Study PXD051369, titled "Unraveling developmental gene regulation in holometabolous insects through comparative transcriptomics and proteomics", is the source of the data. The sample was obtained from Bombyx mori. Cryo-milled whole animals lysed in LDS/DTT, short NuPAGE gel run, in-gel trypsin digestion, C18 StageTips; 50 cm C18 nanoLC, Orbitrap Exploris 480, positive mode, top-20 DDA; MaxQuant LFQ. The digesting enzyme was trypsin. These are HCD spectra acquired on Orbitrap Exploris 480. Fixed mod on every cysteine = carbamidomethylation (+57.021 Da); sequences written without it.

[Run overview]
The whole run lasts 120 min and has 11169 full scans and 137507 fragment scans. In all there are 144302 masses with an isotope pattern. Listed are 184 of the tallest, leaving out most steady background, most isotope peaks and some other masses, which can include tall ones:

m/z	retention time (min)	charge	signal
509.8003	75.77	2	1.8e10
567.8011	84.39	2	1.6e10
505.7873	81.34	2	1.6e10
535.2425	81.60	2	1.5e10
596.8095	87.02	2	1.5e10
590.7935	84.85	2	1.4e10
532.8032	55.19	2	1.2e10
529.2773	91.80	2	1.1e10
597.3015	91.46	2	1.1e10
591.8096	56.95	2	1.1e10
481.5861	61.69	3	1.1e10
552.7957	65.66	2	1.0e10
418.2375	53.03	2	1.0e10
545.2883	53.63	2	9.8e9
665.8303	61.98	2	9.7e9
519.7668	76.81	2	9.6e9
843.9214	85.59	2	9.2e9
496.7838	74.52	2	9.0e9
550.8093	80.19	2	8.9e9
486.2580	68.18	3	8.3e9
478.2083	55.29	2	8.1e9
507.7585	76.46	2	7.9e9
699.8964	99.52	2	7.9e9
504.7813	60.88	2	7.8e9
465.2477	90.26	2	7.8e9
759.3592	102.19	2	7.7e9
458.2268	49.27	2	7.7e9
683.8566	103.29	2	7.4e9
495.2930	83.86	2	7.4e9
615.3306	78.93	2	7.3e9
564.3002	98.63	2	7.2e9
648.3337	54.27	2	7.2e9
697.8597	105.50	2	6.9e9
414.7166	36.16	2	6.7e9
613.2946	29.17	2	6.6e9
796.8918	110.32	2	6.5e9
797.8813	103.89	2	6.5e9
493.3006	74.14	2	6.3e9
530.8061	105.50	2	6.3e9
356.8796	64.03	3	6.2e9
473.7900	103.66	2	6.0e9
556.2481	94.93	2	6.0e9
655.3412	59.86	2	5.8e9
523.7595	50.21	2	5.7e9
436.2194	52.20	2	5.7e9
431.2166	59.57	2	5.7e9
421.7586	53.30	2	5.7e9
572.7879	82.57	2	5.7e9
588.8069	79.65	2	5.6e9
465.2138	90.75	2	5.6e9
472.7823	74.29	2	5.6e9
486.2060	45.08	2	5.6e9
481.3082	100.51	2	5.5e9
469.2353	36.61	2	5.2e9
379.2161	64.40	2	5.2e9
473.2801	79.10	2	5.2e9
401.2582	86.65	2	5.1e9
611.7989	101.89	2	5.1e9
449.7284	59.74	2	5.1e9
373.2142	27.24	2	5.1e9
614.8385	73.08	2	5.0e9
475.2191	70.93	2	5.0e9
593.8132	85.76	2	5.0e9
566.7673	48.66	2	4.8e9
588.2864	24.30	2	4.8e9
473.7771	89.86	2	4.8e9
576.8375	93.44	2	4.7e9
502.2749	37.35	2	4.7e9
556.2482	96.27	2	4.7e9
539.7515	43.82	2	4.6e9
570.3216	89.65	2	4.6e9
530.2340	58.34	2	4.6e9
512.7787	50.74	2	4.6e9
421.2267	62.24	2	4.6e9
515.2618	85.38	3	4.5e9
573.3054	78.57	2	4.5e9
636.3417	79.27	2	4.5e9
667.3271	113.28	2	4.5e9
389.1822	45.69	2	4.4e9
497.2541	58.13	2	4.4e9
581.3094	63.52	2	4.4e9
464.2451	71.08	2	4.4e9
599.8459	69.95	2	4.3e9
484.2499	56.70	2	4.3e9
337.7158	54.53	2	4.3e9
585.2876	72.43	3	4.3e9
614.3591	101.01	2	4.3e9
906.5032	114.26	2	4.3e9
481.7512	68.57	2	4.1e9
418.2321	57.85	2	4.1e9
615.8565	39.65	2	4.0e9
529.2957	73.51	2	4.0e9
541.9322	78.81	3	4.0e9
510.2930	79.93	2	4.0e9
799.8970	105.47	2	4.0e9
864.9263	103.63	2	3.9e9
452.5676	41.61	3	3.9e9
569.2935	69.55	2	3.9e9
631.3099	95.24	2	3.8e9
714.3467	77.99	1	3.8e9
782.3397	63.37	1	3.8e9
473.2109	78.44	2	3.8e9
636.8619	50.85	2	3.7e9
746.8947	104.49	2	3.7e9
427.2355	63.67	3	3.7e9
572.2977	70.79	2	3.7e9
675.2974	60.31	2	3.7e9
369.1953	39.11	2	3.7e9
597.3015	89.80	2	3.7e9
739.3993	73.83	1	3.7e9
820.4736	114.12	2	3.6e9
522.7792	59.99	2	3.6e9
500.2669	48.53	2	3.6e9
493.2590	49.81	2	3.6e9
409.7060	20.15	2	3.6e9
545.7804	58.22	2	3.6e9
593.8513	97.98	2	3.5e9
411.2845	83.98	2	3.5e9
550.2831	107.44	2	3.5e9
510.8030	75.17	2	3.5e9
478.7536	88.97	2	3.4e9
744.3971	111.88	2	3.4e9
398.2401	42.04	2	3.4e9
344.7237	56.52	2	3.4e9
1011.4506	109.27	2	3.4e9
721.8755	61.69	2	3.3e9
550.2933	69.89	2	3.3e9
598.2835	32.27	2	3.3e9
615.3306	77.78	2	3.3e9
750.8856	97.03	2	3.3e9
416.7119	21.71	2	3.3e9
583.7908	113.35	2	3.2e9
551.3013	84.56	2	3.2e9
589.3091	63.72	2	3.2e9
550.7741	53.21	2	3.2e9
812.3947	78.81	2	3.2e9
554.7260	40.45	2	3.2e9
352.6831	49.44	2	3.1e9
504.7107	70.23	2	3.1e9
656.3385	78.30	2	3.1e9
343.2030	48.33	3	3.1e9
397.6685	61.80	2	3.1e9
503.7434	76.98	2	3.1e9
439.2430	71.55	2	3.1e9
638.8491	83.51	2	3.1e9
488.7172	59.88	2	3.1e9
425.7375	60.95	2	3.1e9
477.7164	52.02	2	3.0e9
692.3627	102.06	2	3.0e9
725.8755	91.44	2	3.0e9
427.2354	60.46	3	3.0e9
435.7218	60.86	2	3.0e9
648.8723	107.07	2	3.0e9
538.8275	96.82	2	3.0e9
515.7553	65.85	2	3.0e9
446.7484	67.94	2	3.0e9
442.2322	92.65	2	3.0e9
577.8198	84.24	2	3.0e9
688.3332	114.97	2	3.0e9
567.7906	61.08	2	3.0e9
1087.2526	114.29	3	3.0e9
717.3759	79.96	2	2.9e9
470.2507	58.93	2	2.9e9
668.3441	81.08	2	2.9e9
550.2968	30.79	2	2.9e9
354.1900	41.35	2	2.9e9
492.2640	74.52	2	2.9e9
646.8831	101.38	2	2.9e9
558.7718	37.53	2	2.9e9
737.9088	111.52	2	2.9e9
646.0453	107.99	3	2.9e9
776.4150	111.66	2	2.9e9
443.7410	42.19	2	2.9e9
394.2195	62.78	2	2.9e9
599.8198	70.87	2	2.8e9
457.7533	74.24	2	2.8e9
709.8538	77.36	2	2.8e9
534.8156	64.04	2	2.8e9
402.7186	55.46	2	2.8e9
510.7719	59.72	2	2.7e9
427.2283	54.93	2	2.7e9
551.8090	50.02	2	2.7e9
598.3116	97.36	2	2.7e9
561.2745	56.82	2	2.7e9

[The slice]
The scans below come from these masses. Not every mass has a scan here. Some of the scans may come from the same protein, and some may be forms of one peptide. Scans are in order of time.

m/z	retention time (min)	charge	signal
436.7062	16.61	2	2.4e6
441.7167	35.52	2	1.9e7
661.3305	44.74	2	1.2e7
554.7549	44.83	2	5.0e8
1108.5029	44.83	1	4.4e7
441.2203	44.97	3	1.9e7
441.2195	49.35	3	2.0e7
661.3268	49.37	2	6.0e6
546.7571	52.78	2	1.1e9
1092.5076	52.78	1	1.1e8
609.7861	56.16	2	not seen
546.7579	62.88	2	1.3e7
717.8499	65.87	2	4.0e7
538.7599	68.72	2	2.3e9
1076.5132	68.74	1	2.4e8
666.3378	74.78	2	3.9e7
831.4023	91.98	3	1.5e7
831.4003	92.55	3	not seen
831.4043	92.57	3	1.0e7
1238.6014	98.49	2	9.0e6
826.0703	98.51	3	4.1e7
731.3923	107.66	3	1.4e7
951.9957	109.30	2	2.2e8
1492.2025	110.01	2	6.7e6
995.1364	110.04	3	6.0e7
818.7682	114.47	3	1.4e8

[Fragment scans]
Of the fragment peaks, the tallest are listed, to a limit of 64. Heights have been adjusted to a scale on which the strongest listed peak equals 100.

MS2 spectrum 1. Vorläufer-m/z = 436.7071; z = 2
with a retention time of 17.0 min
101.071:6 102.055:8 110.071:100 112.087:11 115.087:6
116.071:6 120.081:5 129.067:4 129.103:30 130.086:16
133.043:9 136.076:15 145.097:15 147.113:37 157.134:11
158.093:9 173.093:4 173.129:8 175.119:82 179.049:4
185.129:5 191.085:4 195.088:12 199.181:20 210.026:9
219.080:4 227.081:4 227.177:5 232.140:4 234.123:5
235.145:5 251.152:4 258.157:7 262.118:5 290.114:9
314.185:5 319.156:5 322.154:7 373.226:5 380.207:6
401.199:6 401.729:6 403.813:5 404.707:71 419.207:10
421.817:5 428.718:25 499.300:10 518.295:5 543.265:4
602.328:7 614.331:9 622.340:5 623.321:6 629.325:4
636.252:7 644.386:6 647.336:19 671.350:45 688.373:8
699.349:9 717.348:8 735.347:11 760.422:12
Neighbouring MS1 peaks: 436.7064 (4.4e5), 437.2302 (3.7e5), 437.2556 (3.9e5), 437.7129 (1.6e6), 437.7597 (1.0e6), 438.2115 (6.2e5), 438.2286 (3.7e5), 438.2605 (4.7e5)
Top hit: HGDQLM(ox)R
Estimated confidence: 95%
Assigned peaks: 175.12 y1, 322.15 y2, 735.35 y6, 195.09 b2, 158.09 y1-NH3, 258.16 y2-CH4SO, 499.30 y4-CH4SO, 671.35 y6-CH4SO, 717.35 y6-H2O, 404.71 parent-CH4SO^2, 101.07 immonium Q, 110.07 immonium H, 112.09 immonium R-NH3

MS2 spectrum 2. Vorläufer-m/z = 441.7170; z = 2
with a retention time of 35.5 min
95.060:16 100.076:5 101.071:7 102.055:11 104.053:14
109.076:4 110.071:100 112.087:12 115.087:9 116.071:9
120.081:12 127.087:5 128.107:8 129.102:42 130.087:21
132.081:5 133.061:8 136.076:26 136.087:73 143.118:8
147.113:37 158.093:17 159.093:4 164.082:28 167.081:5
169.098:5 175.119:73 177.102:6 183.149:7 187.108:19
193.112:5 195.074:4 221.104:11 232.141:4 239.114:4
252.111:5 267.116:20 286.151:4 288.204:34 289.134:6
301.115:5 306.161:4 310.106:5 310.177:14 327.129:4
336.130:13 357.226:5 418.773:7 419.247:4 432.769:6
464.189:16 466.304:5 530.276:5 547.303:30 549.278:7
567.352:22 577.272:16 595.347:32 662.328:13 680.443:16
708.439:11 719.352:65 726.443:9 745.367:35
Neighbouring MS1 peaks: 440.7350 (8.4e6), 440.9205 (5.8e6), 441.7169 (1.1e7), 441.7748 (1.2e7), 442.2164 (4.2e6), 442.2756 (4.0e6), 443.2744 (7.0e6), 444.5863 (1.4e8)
Top hit: (+26)-HGDQLMR
Estimated confidence: 85%
Assigned peaks: 175.12 y1, 306.16 y2, 419.25 y3, 547.30 y4, 662.33 y5, 719.35 y6, 164.08 b1, 221.10 b2, 336.13 b3, 464.19 b4, 577.27 b5, 158.09 y1-NH3, 289.13 y2-NH3, 530.28 y4-NH3, 136.09 a1, 193.11 a2, 549.28 a5, 301.12 int(GDQ), 101.07 immonium Q, 104.05 immonium M, 110.07 immonium H, 112.09 immonium R-NH3

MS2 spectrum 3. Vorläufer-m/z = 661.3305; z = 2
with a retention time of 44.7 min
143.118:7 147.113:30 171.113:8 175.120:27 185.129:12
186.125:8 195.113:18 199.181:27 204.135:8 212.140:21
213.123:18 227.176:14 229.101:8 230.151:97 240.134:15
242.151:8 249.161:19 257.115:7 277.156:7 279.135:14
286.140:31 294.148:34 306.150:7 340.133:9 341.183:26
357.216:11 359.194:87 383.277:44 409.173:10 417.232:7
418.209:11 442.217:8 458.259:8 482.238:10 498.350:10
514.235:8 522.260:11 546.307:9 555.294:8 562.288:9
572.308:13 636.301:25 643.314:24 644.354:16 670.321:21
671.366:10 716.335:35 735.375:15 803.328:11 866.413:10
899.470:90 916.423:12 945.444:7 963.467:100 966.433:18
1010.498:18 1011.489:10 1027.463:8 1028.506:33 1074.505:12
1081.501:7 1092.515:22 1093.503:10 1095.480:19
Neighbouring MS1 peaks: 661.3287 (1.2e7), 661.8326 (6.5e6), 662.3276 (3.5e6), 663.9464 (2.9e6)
Top hit: TKEPMVNLDM(ox)K
Estimated confidence: 99%
Assigned peaks: 147.11 y1, 294.15 y2, 409.17 y3, 522.26 y4, 636.30 y5, 735.38 y6, 866.41 y7, 963.47 y8, 482.24 y8^2, 1092.52 y9, 230.15 b2, 359.19 b3, 1028.51 b9, 458.26 y4-CH4SO, 572.31 y5-CH4SO, 899.47 y8-CH4SO, 945.44 y8-H2O, 1074.51 y9-H2O, 212.14 b2-H2O, 213.12 b2-NH3, 341.18 b3-H2O, 1010.50 b9-H2O, 1011.49 b9-NH3, 229.10 int(PM), 555.29 int(PMVNL), 670.32 int(PMVNLD)

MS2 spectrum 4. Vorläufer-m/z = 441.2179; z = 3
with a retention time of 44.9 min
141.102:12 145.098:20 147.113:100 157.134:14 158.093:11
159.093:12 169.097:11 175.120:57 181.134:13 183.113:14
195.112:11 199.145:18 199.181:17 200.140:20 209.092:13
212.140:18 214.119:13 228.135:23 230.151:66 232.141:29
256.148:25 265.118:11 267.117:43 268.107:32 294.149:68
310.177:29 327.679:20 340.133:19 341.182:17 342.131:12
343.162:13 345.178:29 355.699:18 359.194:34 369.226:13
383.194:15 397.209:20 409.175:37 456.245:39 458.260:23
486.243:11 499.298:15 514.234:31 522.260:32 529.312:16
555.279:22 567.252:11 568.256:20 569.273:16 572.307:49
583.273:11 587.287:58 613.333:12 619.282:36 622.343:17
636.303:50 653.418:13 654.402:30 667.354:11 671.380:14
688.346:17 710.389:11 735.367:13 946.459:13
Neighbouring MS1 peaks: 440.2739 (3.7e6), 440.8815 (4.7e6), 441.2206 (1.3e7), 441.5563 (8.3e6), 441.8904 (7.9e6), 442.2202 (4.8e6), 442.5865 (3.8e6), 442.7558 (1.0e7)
Same neutral mass as scan 3, at another charge and at about the same time. Shared peaks include that scan's b2, b3, y1, y2, y3, y4, y5 and y6.
Top hit: TKEPMVNLDM(ox)K
Estimated confidence: 90%
Assigned peaks: 147.11 y1, 294.15 y2, 409.18 y3, 522.26 y4, 636.30 y5, 735.37 y6, 230.15 b2, 359.19 b3, 456.25 b4, 587.29 b5, 345.18 y3-CH4SO, 458.26 y4-CH4SO, 572.31 y5-CH4SO, 619.28 y5-NH3, 212.14 b2-H2O, 341.18 b3-H2O, 569.27 b5-H2O, 343.16 int(NLD), 486.24 int(KEPM)

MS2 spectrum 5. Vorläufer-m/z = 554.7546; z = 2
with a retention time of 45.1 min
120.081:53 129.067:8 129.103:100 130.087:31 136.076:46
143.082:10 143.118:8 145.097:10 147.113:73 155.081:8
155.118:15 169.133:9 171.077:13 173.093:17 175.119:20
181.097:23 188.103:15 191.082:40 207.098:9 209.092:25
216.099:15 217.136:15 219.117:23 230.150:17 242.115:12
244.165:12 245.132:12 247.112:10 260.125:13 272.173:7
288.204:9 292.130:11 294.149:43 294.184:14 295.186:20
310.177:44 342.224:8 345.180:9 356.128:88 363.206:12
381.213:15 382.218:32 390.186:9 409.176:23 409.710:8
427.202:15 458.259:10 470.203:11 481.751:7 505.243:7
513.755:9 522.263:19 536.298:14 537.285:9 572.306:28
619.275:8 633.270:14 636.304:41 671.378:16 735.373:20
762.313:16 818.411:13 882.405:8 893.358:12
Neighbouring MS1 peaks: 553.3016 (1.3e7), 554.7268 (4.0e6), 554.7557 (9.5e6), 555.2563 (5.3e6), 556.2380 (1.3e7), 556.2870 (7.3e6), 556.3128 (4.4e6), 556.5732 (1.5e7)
Against scan 4, the neutral mass is about 213.14 Da lighter. The peaks in common include that scan's y1, y2, y3, y4, y5 and y6.
Top hit: EPM(ox)VNLDM(ox)K
Estimated confidence: 99%
Assigned peaks: 147.11 y1, 294.15 y2, 409.18 y3, 522.26 y4, 636.30 y5, 735.37 y6, 882.41 y7, 129.10 y1-H2O, 130.09 y1-NH3, 230.15 y2-CH4SO, 345.18 y3-CH4SO, 458.26 y4-CH4SO, 572.31 y5-CH4SO, 619.28 y5-NH3, 671.38 y6-CH4SO, 818.41 y7-CH4SO, 209.09 b2-H2O, 356.13 b3-H2O

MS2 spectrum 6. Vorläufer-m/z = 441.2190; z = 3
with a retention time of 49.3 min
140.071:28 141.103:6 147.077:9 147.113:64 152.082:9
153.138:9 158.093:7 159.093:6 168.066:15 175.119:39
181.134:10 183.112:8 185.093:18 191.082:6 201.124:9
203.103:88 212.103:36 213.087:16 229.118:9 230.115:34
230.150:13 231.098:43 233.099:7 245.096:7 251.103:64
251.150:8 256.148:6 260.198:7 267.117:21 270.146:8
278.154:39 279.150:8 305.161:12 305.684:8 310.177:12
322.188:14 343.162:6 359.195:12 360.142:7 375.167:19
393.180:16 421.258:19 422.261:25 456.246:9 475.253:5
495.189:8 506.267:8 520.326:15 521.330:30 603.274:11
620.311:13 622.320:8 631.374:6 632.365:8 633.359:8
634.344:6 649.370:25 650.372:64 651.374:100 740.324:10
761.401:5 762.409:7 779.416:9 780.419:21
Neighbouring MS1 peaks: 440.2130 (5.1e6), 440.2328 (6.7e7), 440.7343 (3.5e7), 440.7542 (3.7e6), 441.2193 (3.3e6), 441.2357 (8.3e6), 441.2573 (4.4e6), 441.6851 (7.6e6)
Same precursor as scan 4, but 4 min later. A modification may sit on another residue here, which would move the fragments between the two sites. Shared peaks include scan 4's b2, b3, b4 and y1.
Top hit: TKEPM(ox)VNLDMK
Estimated confidence: 90%
Assigned peaks: 147.11 y1, 278.15 y2, 393.18 y3, 506.27 y4, 620.31 y5, 230.15 b2, 359.20 b3, 456.25 b4, 603.27 b5, 375.17 y3-H2O, 343.16 b6-NH3^2

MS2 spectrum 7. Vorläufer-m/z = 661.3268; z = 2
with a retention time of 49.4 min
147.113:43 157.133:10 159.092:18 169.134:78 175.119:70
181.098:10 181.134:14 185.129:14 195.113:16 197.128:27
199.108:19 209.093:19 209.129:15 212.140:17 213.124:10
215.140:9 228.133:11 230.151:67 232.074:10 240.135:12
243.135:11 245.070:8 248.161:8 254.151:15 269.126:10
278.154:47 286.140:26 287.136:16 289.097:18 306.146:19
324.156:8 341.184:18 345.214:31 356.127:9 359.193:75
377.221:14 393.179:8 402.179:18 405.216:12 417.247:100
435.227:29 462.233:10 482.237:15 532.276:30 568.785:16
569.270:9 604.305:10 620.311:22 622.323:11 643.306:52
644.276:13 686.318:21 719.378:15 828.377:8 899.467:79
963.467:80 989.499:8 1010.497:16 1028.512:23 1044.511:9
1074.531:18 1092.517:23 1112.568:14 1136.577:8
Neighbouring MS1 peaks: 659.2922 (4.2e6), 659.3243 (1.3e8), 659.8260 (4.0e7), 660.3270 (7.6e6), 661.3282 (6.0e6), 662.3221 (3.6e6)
The same neutral mass as scan 6, in a different charge state and at about the same time. The peaks in common include that scan's b2, b3, y1, y2, y3 and y5.
Top hit: TKEPM(ox)VNLDMK
Estimated confidence: 95%
Assigned peaks: 147.11 y1, 278.15 y2, 393.18 y3, 620.31 y5, 719.38 y6, 963.47 y8, 482.24 y8^2, 1092.52 y9, 230.15 b2, 359.19 b3, 1044.51 b9, 899.47 y8-CH4SO, 1028.51 y9-CH4SO, 212.14 b2-H2O, 213.12 b2-NH3, 341.18 b3-H2O, 686.32 int(PM(ox)VNLD)

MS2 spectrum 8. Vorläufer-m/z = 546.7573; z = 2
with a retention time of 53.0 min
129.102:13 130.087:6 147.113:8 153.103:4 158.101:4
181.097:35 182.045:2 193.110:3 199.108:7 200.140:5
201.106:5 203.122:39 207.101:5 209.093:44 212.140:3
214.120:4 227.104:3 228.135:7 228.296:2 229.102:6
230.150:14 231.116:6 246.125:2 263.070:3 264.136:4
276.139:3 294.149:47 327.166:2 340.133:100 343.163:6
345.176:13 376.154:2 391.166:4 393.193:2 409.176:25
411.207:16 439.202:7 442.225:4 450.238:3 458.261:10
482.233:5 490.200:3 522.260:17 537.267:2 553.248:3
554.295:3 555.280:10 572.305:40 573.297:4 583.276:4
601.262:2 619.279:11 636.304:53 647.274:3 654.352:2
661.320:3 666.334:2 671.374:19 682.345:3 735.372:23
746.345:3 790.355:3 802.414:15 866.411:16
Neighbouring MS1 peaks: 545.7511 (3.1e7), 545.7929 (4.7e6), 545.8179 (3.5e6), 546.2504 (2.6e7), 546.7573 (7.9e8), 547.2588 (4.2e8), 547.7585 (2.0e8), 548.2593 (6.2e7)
Against scan 5, this peptide measures about 15.99 Da lighter. Recurring here: that scan's y1, y2, y3, y4, y5 and y6. Moved by the same mass: scan 5's y7 to 866.41.
Top hit: EPMVNLDM(ox)K
Estimated confidence: 99%
Assigned peaks: 147.11 y1, 294.15 y2, 409.18 y3, 522.26 y4, 636.30 y5, 735.37 y6, 866.41 y7, 482.23 y8^2, 227.10 b2, 129.10 y1-H2O, 130.09 y1-NH3, 230.15 y2-CH4SO, 276.14 y2-H2O, 345.18 y3-CH4SO, 391.17 y3-H2O, 458.26 y4-CH4SO, 572.31 y5-CH4SO, 619.28 y5-NH3, 671.37 y6-CH4SO, 802.41 y7-CH4SO, 450.24 y8-CH4SO^2, 209.09 b2-H2O, 340.13 b3-H2O, 439.20 b4-H2O, 553.25 b5-H2O, 666.33 b6-H2O, 199.11 a2, 200.14 int(NL-CO), 201.11 int(PM-CO), 203.12 int(MV-CO), 214.12 int(VN), 228.14 int(NL), 229.10 int(PM), 231.12 int(MV), 263.07 int(DM(ox)), 343.16 int(NLD), 376.15 int(LDM(ox)), 490.20 int(NLDM(ox))

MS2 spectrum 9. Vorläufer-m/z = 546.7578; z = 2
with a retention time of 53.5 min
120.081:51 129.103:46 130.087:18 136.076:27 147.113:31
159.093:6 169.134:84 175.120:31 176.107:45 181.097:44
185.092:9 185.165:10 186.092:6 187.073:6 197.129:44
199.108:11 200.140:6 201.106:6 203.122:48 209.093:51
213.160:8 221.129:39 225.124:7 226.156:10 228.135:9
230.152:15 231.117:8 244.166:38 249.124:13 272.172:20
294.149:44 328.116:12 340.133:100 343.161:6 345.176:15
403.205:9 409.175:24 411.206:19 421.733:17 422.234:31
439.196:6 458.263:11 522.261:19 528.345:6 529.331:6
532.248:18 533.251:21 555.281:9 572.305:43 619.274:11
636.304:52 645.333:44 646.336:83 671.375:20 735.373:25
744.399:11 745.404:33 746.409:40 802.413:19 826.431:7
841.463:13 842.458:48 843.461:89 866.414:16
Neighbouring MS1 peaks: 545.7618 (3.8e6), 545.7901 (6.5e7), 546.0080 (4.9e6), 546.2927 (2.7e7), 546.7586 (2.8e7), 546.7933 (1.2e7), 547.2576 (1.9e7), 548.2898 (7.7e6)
Same precursor as scan 8. The peaks in common include that scan's y1, y2, y3, y4, y5, y6 and y7.
Top hit: EPMVNLDM(ox)K
Estimated confidence: 99%
Assigned peaks: 147.11 y1, 294.15 y2, 409.18 y3, 522.26 y4, 636.30 y5, 735.37 y6, 866.41 y7, 129.10 y1-H2O, 130.09 y1-NH3, 230.15 y2-CH4SO, 345.18 y3-CH4SO, 458.26 y4-CH4SO, 572.31 y5-CH4SO, 619.27 y5-NH3, 671.38 y6-CH4SO, 802.41 y7-CH4SO, 209.09 b2-H2O, 340.13 b3-H2O, 199.11 a2, 343.16 int(NLD)
Looks chimeric with: FTPVLENNR [z=2] - 175.12 y1, 249.12 b2, 403.21 y3, 532.25 y4, 645.33 y5, 744.40 y6

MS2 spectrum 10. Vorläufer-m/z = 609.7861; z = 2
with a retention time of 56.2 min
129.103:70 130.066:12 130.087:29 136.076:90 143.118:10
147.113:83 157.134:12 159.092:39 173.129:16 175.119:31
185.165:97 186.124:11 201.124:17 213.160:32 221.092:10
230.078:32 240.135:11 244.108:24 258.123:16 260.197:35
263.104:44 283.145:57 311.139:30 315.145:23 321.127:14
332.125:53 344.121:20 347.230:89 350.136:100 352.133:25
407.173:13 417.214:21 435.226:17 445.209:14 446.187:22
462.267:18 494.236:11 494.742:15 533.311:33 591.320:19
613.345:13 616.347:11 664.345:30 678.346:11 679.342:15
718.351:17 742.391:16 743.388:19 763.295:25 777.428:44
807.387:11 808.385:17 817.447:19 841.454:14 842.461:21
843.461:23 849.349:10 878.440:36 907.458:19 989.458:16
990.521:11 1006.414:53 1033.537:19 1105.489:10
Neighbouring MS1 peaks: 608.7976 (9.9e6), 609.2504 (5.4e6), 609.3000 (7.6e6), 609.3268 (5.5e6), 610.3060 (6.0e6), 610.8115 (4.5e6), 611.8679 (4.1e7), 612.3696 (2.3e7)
Top hit: IVGWGEDAEDK
Estimated confidence: 90%
Assigned peaks: 147.11 y1, 1006.41 y9, 1105.49 y10, 213.16 b2, 129.10 y1-H2O, 130.09 y1-NH3, 185.17 a2, 159.09 immonium W

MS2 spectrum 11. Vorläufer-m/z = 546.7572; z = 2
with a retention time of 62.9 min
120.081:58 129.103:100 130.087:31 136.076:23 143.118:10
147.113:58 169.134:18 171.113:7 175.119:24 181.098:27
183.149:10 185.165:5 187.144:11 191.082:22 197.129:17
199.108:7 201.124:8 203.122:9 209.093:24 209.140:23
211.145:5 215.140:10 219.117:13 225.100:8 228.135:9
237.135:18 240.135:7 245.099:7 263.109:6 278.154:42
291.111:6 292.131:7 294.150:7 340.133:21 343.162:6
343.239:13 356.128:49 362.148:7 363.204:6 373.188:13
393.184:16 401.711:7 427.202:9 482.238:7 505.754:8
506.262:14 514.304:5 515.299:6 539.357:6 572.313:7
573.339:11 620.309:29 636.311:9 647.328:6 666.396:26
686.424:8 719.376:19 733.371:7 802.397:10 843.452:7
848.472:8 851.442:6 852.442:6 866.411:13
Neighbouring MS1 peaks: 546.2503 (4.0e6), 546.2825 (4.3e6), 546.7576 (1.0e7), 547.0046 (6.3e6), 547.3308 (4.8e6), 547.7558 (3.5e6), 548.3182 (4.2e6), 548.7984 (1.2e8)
Same precursor as scan 8, but 10 min later. A modification may sit on another residue here, which would move the fragments between the two sites. Recurring here: scan 8's y1, y7 and y8^2.
Top hit: EPM(ox)VNLDMK
Estimated confidence: 99%
Assigned peaks: 147.11 y1, 278.15 y2, 393.18 y3, 506.26 y4, 620.31 y5, 719.38 y6, 866.41 y7, 482.24 y8^2, 129.10 y1-H2O, 130.09 y1-NH3, 209.09 b2-H2O, 356.13 b3-H2O, 199.11 a2, 343.16 int(NLD)

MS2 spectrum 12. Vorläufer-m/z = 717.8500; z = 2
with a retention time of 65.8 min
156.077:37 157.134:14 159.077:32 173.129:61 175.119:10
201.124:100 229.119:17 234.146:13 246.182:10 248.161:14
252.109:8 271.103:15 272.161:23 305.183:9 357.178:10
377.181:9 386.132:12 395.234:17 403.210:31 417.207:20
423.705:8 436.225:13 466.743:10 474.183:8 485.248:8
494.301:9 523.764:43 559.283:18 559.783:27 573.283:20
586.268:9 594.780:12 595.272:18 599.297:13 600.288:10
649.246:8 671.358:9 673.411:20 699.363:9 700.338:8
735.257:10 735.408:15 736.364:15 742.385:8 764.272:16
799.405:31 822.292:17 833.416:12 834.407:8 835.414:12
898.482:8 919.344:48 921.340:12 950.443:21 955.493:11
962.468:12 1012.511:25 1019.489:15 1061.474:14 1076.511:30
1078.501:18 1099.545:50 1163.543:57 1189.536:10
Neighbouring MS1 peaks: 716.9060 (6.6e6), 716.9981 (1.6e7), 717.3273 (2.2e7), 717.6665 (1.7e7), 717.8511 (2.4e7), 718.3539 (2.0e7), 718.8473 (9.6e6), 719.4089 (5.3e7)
Top hit: SAISGGYGTM(ox)VFTK
Estimated confidence: 99%
Assigned peaks: 248.16 y2, 395.23 y3, 494.30 y4, 742.39 y6, 799.41 y7, 962.47 y8, 1019.49 y9, 1076.51 y10, 1163.54 y11, 159.08 b2, 272.16 b3, 735.41 y7-CH4SO, 955.49 y9-CH4SO, 1012.51 y10-CH4SO, 1099.55 y11-CH4SO

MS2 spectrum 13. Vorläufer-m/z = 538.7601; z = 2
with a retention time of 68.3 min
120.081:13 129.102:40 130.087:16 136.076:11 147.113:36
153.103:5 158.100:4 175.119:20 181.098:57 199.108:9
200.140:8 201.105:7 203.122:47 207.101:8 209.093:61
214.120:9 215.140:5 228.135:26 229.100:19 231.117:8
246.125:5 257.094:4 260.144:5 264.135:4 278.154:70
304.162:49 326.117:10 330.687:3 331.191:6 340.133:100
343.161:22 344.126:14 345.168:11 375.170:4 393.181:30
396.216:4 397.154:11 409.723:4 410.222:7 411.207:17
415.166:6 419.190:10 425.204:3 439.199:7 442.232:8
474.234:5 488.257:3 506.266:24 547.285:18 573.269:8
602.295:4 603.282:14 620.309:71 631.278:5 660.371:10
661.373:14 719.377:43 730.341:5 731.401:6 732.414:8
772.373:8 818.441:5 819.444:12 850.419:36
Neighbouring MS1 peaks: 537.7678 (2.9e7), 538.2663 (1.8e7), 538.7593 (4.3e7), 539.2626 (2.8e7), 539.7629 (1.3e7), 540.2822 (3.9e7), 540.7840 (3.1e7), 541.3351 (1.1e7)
Against scan 11, the neutral mass is about 15.99 Da lighter. Shared peaks include that scan's y1, y2, y3, y4, y5 and y6. Moved by the same mass, divided by the ion's charge: that scan's y7 to 850.42, y8^2 to 474.23.
Top hit: EPMVNLDMK
Estimated confidence: 99%
Assigned peaks: 147.11 y1, 278.15 y2, 393.18 y3, 506.27 y4, 620.31 y5, 719.38 y6, 850.42 y7, 474.23 y8^2, 129.10 y1-H2O, 130.09 y1-NH3, 260.14 y2-H2O, 375.17 y3-H2O, 488.26 y4-H2O, 602.30 y5-H2O, 603.28 y5-NH3, 209.09 b2-H2O, 340.13 b3-H2O, 439.20 b4-H2O, 199.11 a2, 200.14 int(NL-CO), 201.11 int(PM-CO), 203.12 int(MV-CO), 214.12 int(VN), 228.14 int(NL), 229.10 int(PM), 231.12 int(MV), 343.16 int(NLD), 442.23 int(VNLD)

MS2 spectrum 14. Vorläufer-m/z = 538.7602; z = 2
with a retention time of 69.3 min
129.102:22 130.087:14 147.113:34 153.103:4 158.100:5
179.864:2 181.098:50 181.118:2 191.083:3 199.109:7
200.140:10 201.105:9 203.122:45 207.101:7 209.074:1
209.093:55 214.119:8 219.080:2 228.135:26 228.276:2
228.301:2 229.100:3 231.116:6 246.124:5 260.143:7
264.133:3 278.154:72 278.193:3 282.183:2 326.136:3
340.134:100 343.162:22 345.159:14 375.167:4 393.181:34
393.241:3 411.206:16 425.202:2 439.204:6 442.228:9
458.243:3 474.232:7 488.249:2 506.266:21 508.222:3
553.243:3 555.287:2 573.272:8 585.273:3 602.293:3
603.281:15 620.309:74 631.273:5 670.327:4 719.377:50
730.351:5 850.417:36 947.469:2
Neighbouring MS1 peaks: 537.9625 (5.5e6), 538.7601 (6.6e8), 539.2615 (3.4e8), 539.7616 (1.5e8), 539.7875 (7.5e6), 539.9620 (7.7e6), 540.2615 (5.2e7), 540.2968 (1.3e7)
Same precursor as scan 13. The peaks in common include scan 13's y1, y2, y3, y4, y5, y6 and y7.
Top hit: EPMVNLDMK
Estimated confidence: 99%
Assigned peaks: 147.11 y1, 278.15 y2, 393.18 y3, 506.27 y4, 620.31 y5, 719.38 y6, 850.42 y7, 947.47 y8, 129.10 y1-H2O, 130.09 y1-NH3, 260.14 y2-H2O, 375.17 y3-H2O, 602.29 y5-H2O, 603.28 y5-NH3, 209.09 b2-H2O, 340.13 b3-H2O, 439.20 b4-H2O, 553.24 b5-H2O, 199.11 a2, 200.14 int(NL-CO), 201.11 int(PM-CO), 203.12 int(MV-CO), 214.12 int(VN), 228.14 int(NL), 229.10 int(PM), 231.12 int(MV), 343.16 int(NLD), 345.16 int(MVN), 442.23 int(VNLD), 458.24 int(MVNL), 670.33 int(PMVNLD)

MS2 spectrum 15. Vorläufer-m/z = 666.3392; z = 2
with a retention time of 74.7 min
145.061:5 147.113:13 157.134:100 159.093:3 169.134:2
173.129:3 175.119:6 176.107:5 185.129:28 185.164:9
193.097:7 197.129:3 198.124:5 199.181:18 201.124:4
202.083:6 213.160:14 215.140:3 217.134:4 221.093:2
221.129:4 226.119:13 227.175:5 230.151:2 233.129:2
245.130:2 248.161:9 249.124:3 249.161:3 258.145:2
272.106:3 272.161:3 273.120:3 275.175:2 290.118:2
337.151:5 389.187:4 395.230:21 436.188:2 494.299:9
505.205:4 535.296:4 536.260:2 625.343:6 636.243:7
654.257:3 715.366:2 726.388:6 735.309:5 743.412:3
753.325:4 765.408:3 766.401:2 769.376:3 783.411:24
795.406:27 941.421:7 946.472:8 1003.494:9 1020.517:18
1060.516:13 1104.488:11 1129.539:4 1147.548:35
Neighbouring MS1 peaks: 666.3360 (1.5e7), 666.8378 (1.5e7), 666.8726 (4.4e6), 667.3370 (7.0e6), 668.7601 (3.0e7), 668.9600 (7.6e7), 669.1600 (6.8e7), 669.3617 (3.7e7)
Compared with scan 12, this peptide measures about 103.02 Da lighter. Shared peaks include scan 12's y2, y3 and y4. Moved by the same mass: that scan's y11 to 1060.52 (y10 here).
Top hit: AISGGYGTMVFTK
Estimated confidence: 99%
Assigned peaks: 147.11 y1, 248.16 y2, 395.23 y3, 494.30 y4, 625.34 y5, 726.39 y6, 783.41 y7, 946.47 y8, 1003.49 y9, 1060.52 y10, 1147.55 y11, 185.13 b2, 272.16 b3, 230.15 y2-H2O, 1129.54 y11-H2O, 157.13 a2, 145.06 int(SG), 173.13 int(IS-CO), 193.10 int(GY-CO), 201.12 int(IS), 202.08 int(SGG), 221.09 int(GY), 221.13 int(FT-CO), 249.12 int(FT), 258.15 int(ISG), 272.11 int(GTM-H2O), 290.12 int(GTM), 389.19 int(GTMV)

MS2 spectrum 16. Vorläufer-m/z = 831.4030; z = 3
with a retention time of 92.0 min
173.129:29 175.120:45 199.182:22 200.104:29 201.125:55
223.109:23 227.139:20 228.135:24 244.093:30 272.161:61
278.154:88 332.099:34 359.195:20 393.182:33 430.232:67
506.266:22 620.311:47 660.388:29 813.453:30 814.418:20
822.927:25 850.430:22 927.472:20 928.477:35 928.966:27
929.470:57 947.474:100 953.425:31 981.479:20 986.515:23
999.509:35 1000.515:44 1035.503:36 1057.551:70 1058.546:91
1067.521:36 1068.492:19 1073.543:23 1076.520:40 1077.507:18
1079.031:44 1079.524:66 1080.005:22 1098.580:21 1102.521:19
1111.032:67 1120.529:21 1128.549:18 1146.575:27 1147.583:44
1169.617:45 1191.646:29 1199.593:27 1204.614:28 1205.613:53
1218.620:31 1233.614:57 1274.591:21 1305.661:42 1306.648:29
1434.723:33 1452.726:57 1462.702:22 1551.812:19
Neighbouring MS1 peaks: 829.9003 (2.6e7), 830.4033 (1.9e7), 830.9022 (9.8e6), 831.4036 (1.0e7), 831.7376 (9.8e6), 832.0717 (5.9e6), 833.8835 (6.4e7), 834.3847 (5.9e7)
Against scan 12, the neutral mass is about 1057.50 Da heavier. The peaks in common include scan 12's b3. Moved by the same mass: scan 12's y2 to 1305.66 (y11 here), y3 to 1452.73 (y12 here), y4 to 1551.81 (y13 here).
Top hit: SAISGGYGTM(ox)VFTKEPMVNLDMK
Estimated confidence: 98%
Assigned peaks: 278.15 y2, 393.18 y3, 506.27 y4, 620.31 y5, 850.43 y7, 947.47 y8, 1076.52 y9, 1204.61 y10, 1305.66 y11, 1452.73 y12, 1551.81 y13, 928.97 y16^2, 1067.52 y19^2, 1111.03 y20^2, 272.16 b3, 359.20 b4, 929.47 y8-H2O, 1434.72 y12-H2O, 1079.03 y20-CH4SO^2, 1102.52 y20-NH3^2, 1079.52 y20-CH4SO^2 M+1

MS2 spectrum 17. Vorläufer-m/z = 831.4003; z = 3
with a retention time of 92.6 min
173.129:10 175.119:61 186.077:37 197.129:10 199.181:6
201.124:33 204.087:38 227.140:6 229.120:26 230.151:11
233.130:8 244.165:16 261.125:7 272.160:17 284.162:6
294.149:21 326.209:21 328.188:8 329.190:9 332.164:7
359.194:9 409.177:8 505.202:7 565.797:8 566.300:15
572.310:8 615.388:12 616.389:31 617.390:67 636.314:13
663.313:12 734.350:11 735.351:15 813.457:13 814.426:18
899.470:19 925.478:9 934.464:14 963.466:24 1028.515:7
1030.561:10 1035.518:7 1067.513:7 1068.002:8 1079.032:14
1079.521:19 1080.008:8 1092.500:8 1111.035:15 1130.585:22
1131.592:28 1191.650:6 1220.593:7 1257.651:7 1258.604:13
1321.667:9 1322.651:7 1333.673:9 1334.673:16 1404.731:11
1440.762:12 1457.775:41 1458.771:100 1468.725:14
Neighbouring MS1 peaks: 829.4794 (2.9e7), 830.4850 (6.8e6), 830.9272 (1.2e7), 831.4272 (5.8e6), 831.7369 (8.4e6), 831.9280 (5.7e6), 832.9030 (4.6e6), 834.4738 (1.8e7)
The same precursor as scan 16. A modification may sit on another residue here, which would move the fragments between the two sites. Recurring here: that scan's b3, b4, y19^2 and y20^2.
Top hit: SAISGGYGTMVFTKEPMVNLDM(ox)K
Estimated confidence: 90%
Assigned peaks: 294.15 y2, 409.18 y3, 636.31 y5, 963.47 y8, 1092.50 y9, 1220.59 y10, 1321.67 y11, 1468.73 y12, 1067.51 y19^2, 1111.04 y20^2, 272.16 b3, 359.19 b4, 230.15 y2-CH4SO, 572.31 y5-CH4SO, 899.47 y8-CH4SO, 1028.52 y9-CH4SO, 1257.65 y11-CH4SO, 1404.73 y12-CH4SO, 1079.03 y20-CH4SO^2, 244.17 a3

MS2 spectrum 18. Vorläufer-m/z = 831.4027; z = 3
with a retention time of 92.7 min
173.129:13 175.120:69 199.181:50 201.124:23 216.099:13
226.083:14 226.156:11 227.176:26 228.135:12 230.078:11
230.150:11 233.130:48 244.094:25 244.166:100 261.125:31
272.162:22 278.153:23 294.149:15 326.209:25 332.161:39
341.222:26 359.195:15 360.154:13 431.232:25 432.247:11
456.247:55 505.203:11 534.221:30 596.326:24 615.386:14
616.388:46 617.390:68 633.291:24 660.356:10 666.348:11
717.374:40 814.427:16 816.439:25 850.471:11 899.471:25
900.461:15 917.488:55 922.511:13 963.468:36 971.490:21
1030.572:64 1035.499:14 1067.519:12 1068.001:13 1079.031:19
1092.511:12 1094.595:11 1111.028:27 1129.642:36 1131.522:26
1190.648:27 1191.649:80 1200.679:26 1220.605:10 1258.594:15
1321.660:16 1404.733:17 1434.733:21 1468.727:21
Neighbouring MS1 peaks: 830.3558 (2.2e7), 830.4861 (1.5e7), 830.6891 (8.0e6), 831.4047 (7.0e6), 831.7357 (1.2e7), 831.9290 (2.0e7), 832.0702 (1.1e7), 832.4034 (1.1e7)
Top hit: SAISGGYGTMVFTKEPMVNLDM(ox)K
Estimated confidence: 45%
Alternatives: SAISGGYGTMVFTKEPM(ox)VNLDMK (prob. 40%)
Assigned peaks, taking the likeliest candidate: 294.15 y2, 963.47 y8, 1092.51 y9, 1220.61 y10, 1321.66 y11, 1468.73 y12, 1067.52 y19^2, 1111.03 y20^2, 272.16 b3, 359.20 b4, 230.15 y2-CH4SO, 899.47 y8-CH4SO, 1404.73 y12-CH4SO, 1079.03 y20-CH4SO^2, 244.17 a3

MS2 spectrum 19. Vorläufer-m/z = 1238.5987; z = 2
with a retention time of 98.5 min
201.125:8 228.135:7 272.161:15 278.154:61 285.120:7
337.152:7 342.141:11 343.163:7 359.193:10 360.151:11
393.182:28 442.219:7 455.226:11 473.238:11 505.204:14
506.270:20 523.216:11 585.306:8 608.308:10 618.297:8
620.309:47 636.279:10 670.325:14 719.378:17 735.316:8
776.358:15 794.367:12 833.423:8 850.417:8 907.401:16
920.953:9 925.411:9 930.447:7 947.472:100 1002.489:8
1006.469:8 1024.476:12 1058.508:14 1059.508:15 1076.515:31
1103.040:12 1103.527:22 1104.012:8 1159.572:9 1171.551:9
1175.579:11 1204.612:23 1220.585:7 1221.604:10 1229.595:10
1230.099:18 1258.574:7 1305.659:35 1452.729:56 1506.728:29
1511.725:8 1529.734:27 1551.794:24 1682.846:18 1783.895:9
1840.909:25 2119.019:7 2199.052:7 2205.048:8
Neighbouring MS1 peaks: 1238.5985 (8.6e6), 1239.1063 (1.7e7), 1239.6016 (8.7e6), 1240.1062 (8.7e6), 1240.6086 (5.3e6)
Compared with scan 17, this peptide measures about 16.00 Da lighter. Shared peaks include scan 17's b3 and b4. Moved by the same mass: that scan's y2 to 278.15, y3 to 393.18, y5 to 620.31, y8 to 947.47, y9 to 1076.52.
Top hit: SAISGGYGTMVFTKEPMVNLDMK
Estimated confidence: 99%
Assigned peaks: 278.15 y2, 393.18 y3, 506.27 y4, 620.31 y5, 719.38 y6, 850.42 y7, 947.47 y8, 1076.52 y9, 1204.61 y10, 1305.66 y11, 1452.73 y12, 1551.79 y13, 1682.85 y14, 1783.90 y15, 1840.91 y16, 920.95 y16^2, 1002.49 y17^2, 1059.51 y19^2, 2205.05 y20, 1159.57 y21^2, 272.16 b3, 359.19 b4, 473.24 b6, 794.37 b9, 925.41 b10, 1024.48 b11, 1171.55 b12, 1529.73 b15, 2199.05 b21, 930.45 y8-NH3, 1058.51 y9-H2O, 455.23 b6-H2O, 618.30 b7-H2O, 776.36 b9-H2O, 907.40 b10-H2O, 1006.47 b11-H2O, 1511.73 b15-H2O, 1229.60 parent-H2O^2, 1230.10 parent-NH3^2, 201.13 int(IS), 228.14 int(NL), 343.16 int(NLD), 670.33 int(PMVNLD)

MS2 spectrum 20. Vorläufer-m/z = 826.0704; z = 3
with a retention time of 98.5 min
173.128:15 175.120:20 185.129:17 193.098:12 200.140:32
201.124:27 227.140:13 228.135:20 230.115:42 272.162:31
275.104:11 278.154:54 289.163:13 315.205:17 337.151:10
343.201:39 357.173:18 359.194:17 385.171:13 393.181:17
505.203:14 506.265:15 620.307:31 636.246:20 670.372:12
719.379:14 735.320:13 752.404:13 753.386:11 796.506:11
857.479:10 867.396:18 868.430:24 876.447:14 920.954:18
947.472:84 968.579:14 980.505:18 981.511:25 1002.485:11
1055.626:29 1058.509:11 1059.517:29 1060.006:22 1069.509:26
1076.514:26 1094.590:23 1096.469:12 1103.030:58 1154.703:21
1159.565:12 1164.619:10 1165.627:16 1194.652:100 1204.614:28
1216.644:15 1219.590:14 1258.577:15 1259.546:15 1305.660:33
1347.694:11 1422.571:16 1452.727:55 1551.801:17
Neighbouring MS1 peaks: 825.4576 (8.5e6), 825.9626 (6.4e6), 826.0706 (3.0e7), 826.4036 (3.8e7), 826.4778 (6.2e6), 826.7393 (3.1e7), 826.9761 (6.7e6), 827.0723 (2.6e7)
The same neutral mass as scan 19, at another charge and at about the same time. Recurring here: that scan's y10, y11, y12, y13, y16^2, y17^2, y19^2 and y21^2.
Top hit: SAISGGYGTMVFTKEPMVNLDMK
Estimated confidence: 99%
Assigned peaks: 278.15 y2, 393.18 y3, 506.27 y4, 620.31 y5, 719.38 y6, 947.47 y8, 1076.51 y9, 1204.61 y10, 1305.66 y11, 1452.73 y12, 1551.80 y13, 920.95 y16^2, 1002.49 y17^2, 1059.52 y19^2, 1103.03 y20^2, 1159.57 y21^2, 272.16 b3, 359.19 b4, 1058.51 y9-H2O

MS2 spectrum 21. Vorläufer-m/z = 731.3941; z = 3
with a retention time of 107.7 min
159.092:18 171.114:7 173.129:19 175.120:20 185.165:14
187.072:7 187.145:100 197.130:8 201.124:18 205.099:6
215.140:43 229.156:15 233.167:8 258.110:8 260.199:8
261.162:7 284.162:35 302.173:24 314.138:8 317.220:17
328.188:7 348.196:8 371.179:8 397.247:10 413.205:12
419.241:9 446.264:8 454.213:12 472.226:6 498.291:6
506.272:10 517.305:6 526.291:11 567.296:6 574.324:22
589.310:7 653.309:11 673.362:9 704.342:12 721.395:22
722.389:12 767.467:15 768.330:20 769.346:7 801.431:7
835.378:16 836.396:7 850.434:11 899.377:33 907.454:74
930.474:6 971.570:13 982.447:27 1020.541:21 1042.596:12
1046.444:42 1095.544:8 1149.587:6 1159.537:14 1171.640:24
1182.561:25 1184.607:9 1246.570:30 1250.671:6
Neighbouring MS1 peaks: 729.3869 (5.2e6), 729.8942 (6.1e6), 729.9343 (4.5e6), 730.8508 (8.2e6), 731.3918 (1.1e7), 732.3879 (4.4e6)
Top hit: unknown

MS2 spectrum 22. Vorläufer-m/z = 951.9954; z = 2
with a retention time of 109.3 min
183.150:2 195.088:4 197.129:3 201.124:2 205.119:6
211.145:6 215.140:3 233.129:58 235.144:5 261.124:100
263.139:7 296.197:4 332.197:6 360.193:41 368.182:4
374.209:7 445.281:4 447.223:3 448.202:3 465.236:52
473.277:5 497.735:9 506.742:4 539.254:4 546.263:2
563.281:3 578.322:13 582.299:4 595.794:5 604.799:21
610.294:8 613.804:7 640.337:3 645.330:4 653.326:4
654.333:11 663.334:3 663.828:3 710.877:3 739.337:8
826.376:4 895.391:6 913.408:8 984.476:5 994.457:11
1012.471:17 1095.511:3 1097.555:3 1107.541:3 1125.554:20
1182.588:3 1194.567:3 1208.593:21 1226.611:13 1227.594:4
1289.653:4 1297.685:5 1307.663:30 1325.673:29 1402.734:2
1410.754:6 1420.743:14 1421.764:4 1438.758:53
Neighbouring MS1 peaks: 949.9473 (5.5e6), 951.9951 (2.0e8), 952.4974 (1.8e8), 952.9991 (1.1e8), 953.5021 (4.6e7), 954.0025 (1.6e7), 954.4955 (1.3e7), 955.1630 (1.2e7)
Top hit: GHSGTGIESSVLTVLPYVS
Estimated confidence: 99%
Assigned peaks: 205.12 y2, 368.18 y3, 465.24 y4, 578.32 y5, 195.09 b2, 610.29 b7, 739.34 b8, 826.38 b9, 913.41 b10, 1012.47 b11, 506.74 b11^2, 1125.55 b12, 563.28 b12^2, 1226.61 b13, 613.80 b13^2, 1325.67 b14, 663.33 b14^2, 1438.76 b15, 447.22 y4-H2O, 895.39 b10-H2O, 448.20 b10-H2O^2, 994.46 b11-H2O, 497.74 b11-H2O^2, 1107.54 b12-H2O, 1208.59 b13-H2O, 604.80 b13-H2O^2, 1307.66 b14-H2O, 654.33 b14-H2O^2, 1420.74 b15-H2O, 710.88 b15-H2O^2, 582.30 a7, 984.48 a11, 1097.56 a12, 1297.69 a14, 1410.75 a15, 183.15 int(LP-CO), 197.13 int(LT-H2O), 201.12 int(TV), 211.15 int(LP), 215.14 int(LT), 233.13 int(PY-CO), 235.14 int(YV-CO), 261.12 int(PY), 263.14 int(YV), 360.19 int(PYV), 374.21 int(LPY), 473.28 int(VLPY)

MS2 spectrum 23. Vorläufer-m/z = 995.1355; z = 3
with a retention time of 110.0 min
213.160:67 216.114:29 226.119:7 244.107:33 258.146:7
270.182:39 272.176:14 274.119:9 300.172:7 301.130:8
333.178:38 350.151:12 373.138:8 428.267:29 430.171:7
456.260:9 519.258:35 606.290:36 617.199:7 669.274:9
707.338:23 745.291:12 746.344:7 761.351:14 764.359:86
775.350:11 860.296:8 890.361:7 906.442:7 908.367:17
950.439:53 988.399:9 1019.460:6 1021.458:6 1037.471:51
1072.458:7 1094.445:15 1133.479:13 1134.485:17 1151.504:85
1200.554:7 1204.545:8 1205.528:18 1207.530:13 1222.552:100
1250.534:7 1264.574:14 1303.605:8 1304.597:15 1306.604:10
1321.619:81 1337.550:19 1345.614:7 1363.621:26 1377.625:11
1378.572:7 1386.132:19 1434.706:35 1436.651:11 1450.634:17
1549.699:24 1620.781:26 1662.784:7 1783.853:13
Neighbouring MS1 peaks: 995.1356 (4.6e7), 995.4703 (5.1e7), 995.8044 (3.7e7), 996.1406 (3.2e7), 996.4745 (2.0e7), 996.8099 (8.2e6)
Top hit: IVGWGEDAEDKYWIVANSWGTSWGEK
Estimated confidence: 99%
Assigned peaks: 333.18 y3, 519.26 y4, 606.29 y5, 707.34 y6, 764.36 y7, 950.44 y8, 1037.47 y9, 1151.50 y10, 1222.55 y11, 1321.62 y12, 1434.71 y13, 1620.78 y14, 1783.85 y15, 1264.57 y22^2, 1386.13 y24^2, 213.16 b2, 270.18 b3, 456.26 b4, 1072.46 b10, 1200.55 b11, 1363.62 b12, 1549.70 b13, 775.35 b13^2, 1662.78 b14, 258.15 y2-H2O, 746.34 y7-H2O, 1019.46 y9-H2O, 1134.49 y10-NH3, 1204.55 y11-H2O, 1205.53 y11-NH3, 1303.61 y12-H2O, 1304.60 y12-NH3, 1377.63 y24-NH3^2, 1345.61 b12-H2O, 428.27 a4, 216.11 int(GW-CO), 244.11 int(GW), 272.18 int(WI-CO), 274.12 int(SW), 300.17 int(WI), 301.13 int(GWG), 350.15 int(YW), 373.14 int(GEDA), 430.17 int(GWGE)

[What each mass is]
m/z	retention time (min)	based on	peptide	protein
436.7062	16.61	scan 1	HGDQLM(ox)R	TIN-ag-RP (A0MA79)
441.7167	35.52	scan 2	(+26)-HGDQLMR	TIN-ag-RP (A0MA79)
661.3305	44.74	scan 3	TKEPMVNLDM(ox)K	SP1
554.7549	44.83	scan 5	EPM(ox)VNLDM(ox)K	SP1
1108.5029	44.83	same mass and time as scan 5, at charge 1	EPM(ox)VNLDM(ox)K	SP1
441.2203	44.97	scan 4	TKEPMVNLDM(ox)K	SP1
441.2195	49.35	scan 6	TKEPM(ox)VNLDMK	SP1
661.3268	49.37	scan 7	TKEPM(ox)VNLDMK	SP1
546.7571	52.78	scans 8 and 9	EPMVNLDM(ox)K	SP1
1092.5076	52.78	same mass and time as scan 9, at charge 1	EPMVNLDM(ox)K	SP1
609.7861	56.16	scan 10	IVGWGEDAEDK	TIN-ag-RP (A0MA79)
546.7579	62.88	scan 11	EPM(ox)VNLDMK	SP1
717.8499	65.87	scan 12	SAISGGYGTM(ox)VFTK	SP1
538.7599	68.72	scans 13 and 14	EPMVNLDMK	SP1
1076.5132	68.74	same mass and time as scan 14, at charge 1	EPMVNLDMK	SP1
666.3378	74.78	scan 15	AISGGYGTMVFTK	SP1
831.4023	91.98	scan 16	SAISGGYGTM(ox)VFTKEPMVNLDMK	SP1
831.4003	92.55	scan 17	SAISGGYGTMVFTKEPMVNLDM(ox)K	SP1
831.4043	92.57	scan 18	SAISGGYGTMVFTKEPMVNLDM(ox)K (site uncertain)	SP1
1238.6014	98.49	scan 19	SAISGGYGTMVFTKEPMVNLDMK	SP1
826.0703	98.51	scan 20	SAISGGYGTMVFTKEPMVNLDMK	SP1
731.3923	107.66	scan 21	unknown	-
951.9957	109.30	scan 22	GHSGTGIESSVLTVLPYVS	TIN-ag-RP (A0MA79)
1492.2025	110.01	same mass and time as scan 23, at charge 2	IVGWGEDAEDKYWIVANSWGTSWGEK	TIN-ag-RP (A0MA79)
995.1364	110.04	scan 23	IVGWGEDAEDKYWIVANSWGTSWGEK	TIN-ag-RP (A0MA79)
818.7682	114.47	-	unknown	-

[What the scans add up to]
- Scans 1, 2, 10, 22 and 23: 4 peptides of TIN-ag-RP (100144548, A0MA79). These scans cover residues 340-346, 353-378 and 386-404 of its 404 residues.
- Scans 3, 4, 5, 6, 7, 8, 9, 11, 12, 13, 14, 15, 16, 17, 18, 19 and 20: 5 peptides of Sex-specific storage-protein 1 (SP1, P09179). These scans cover residues 16-38 of its 747 residues.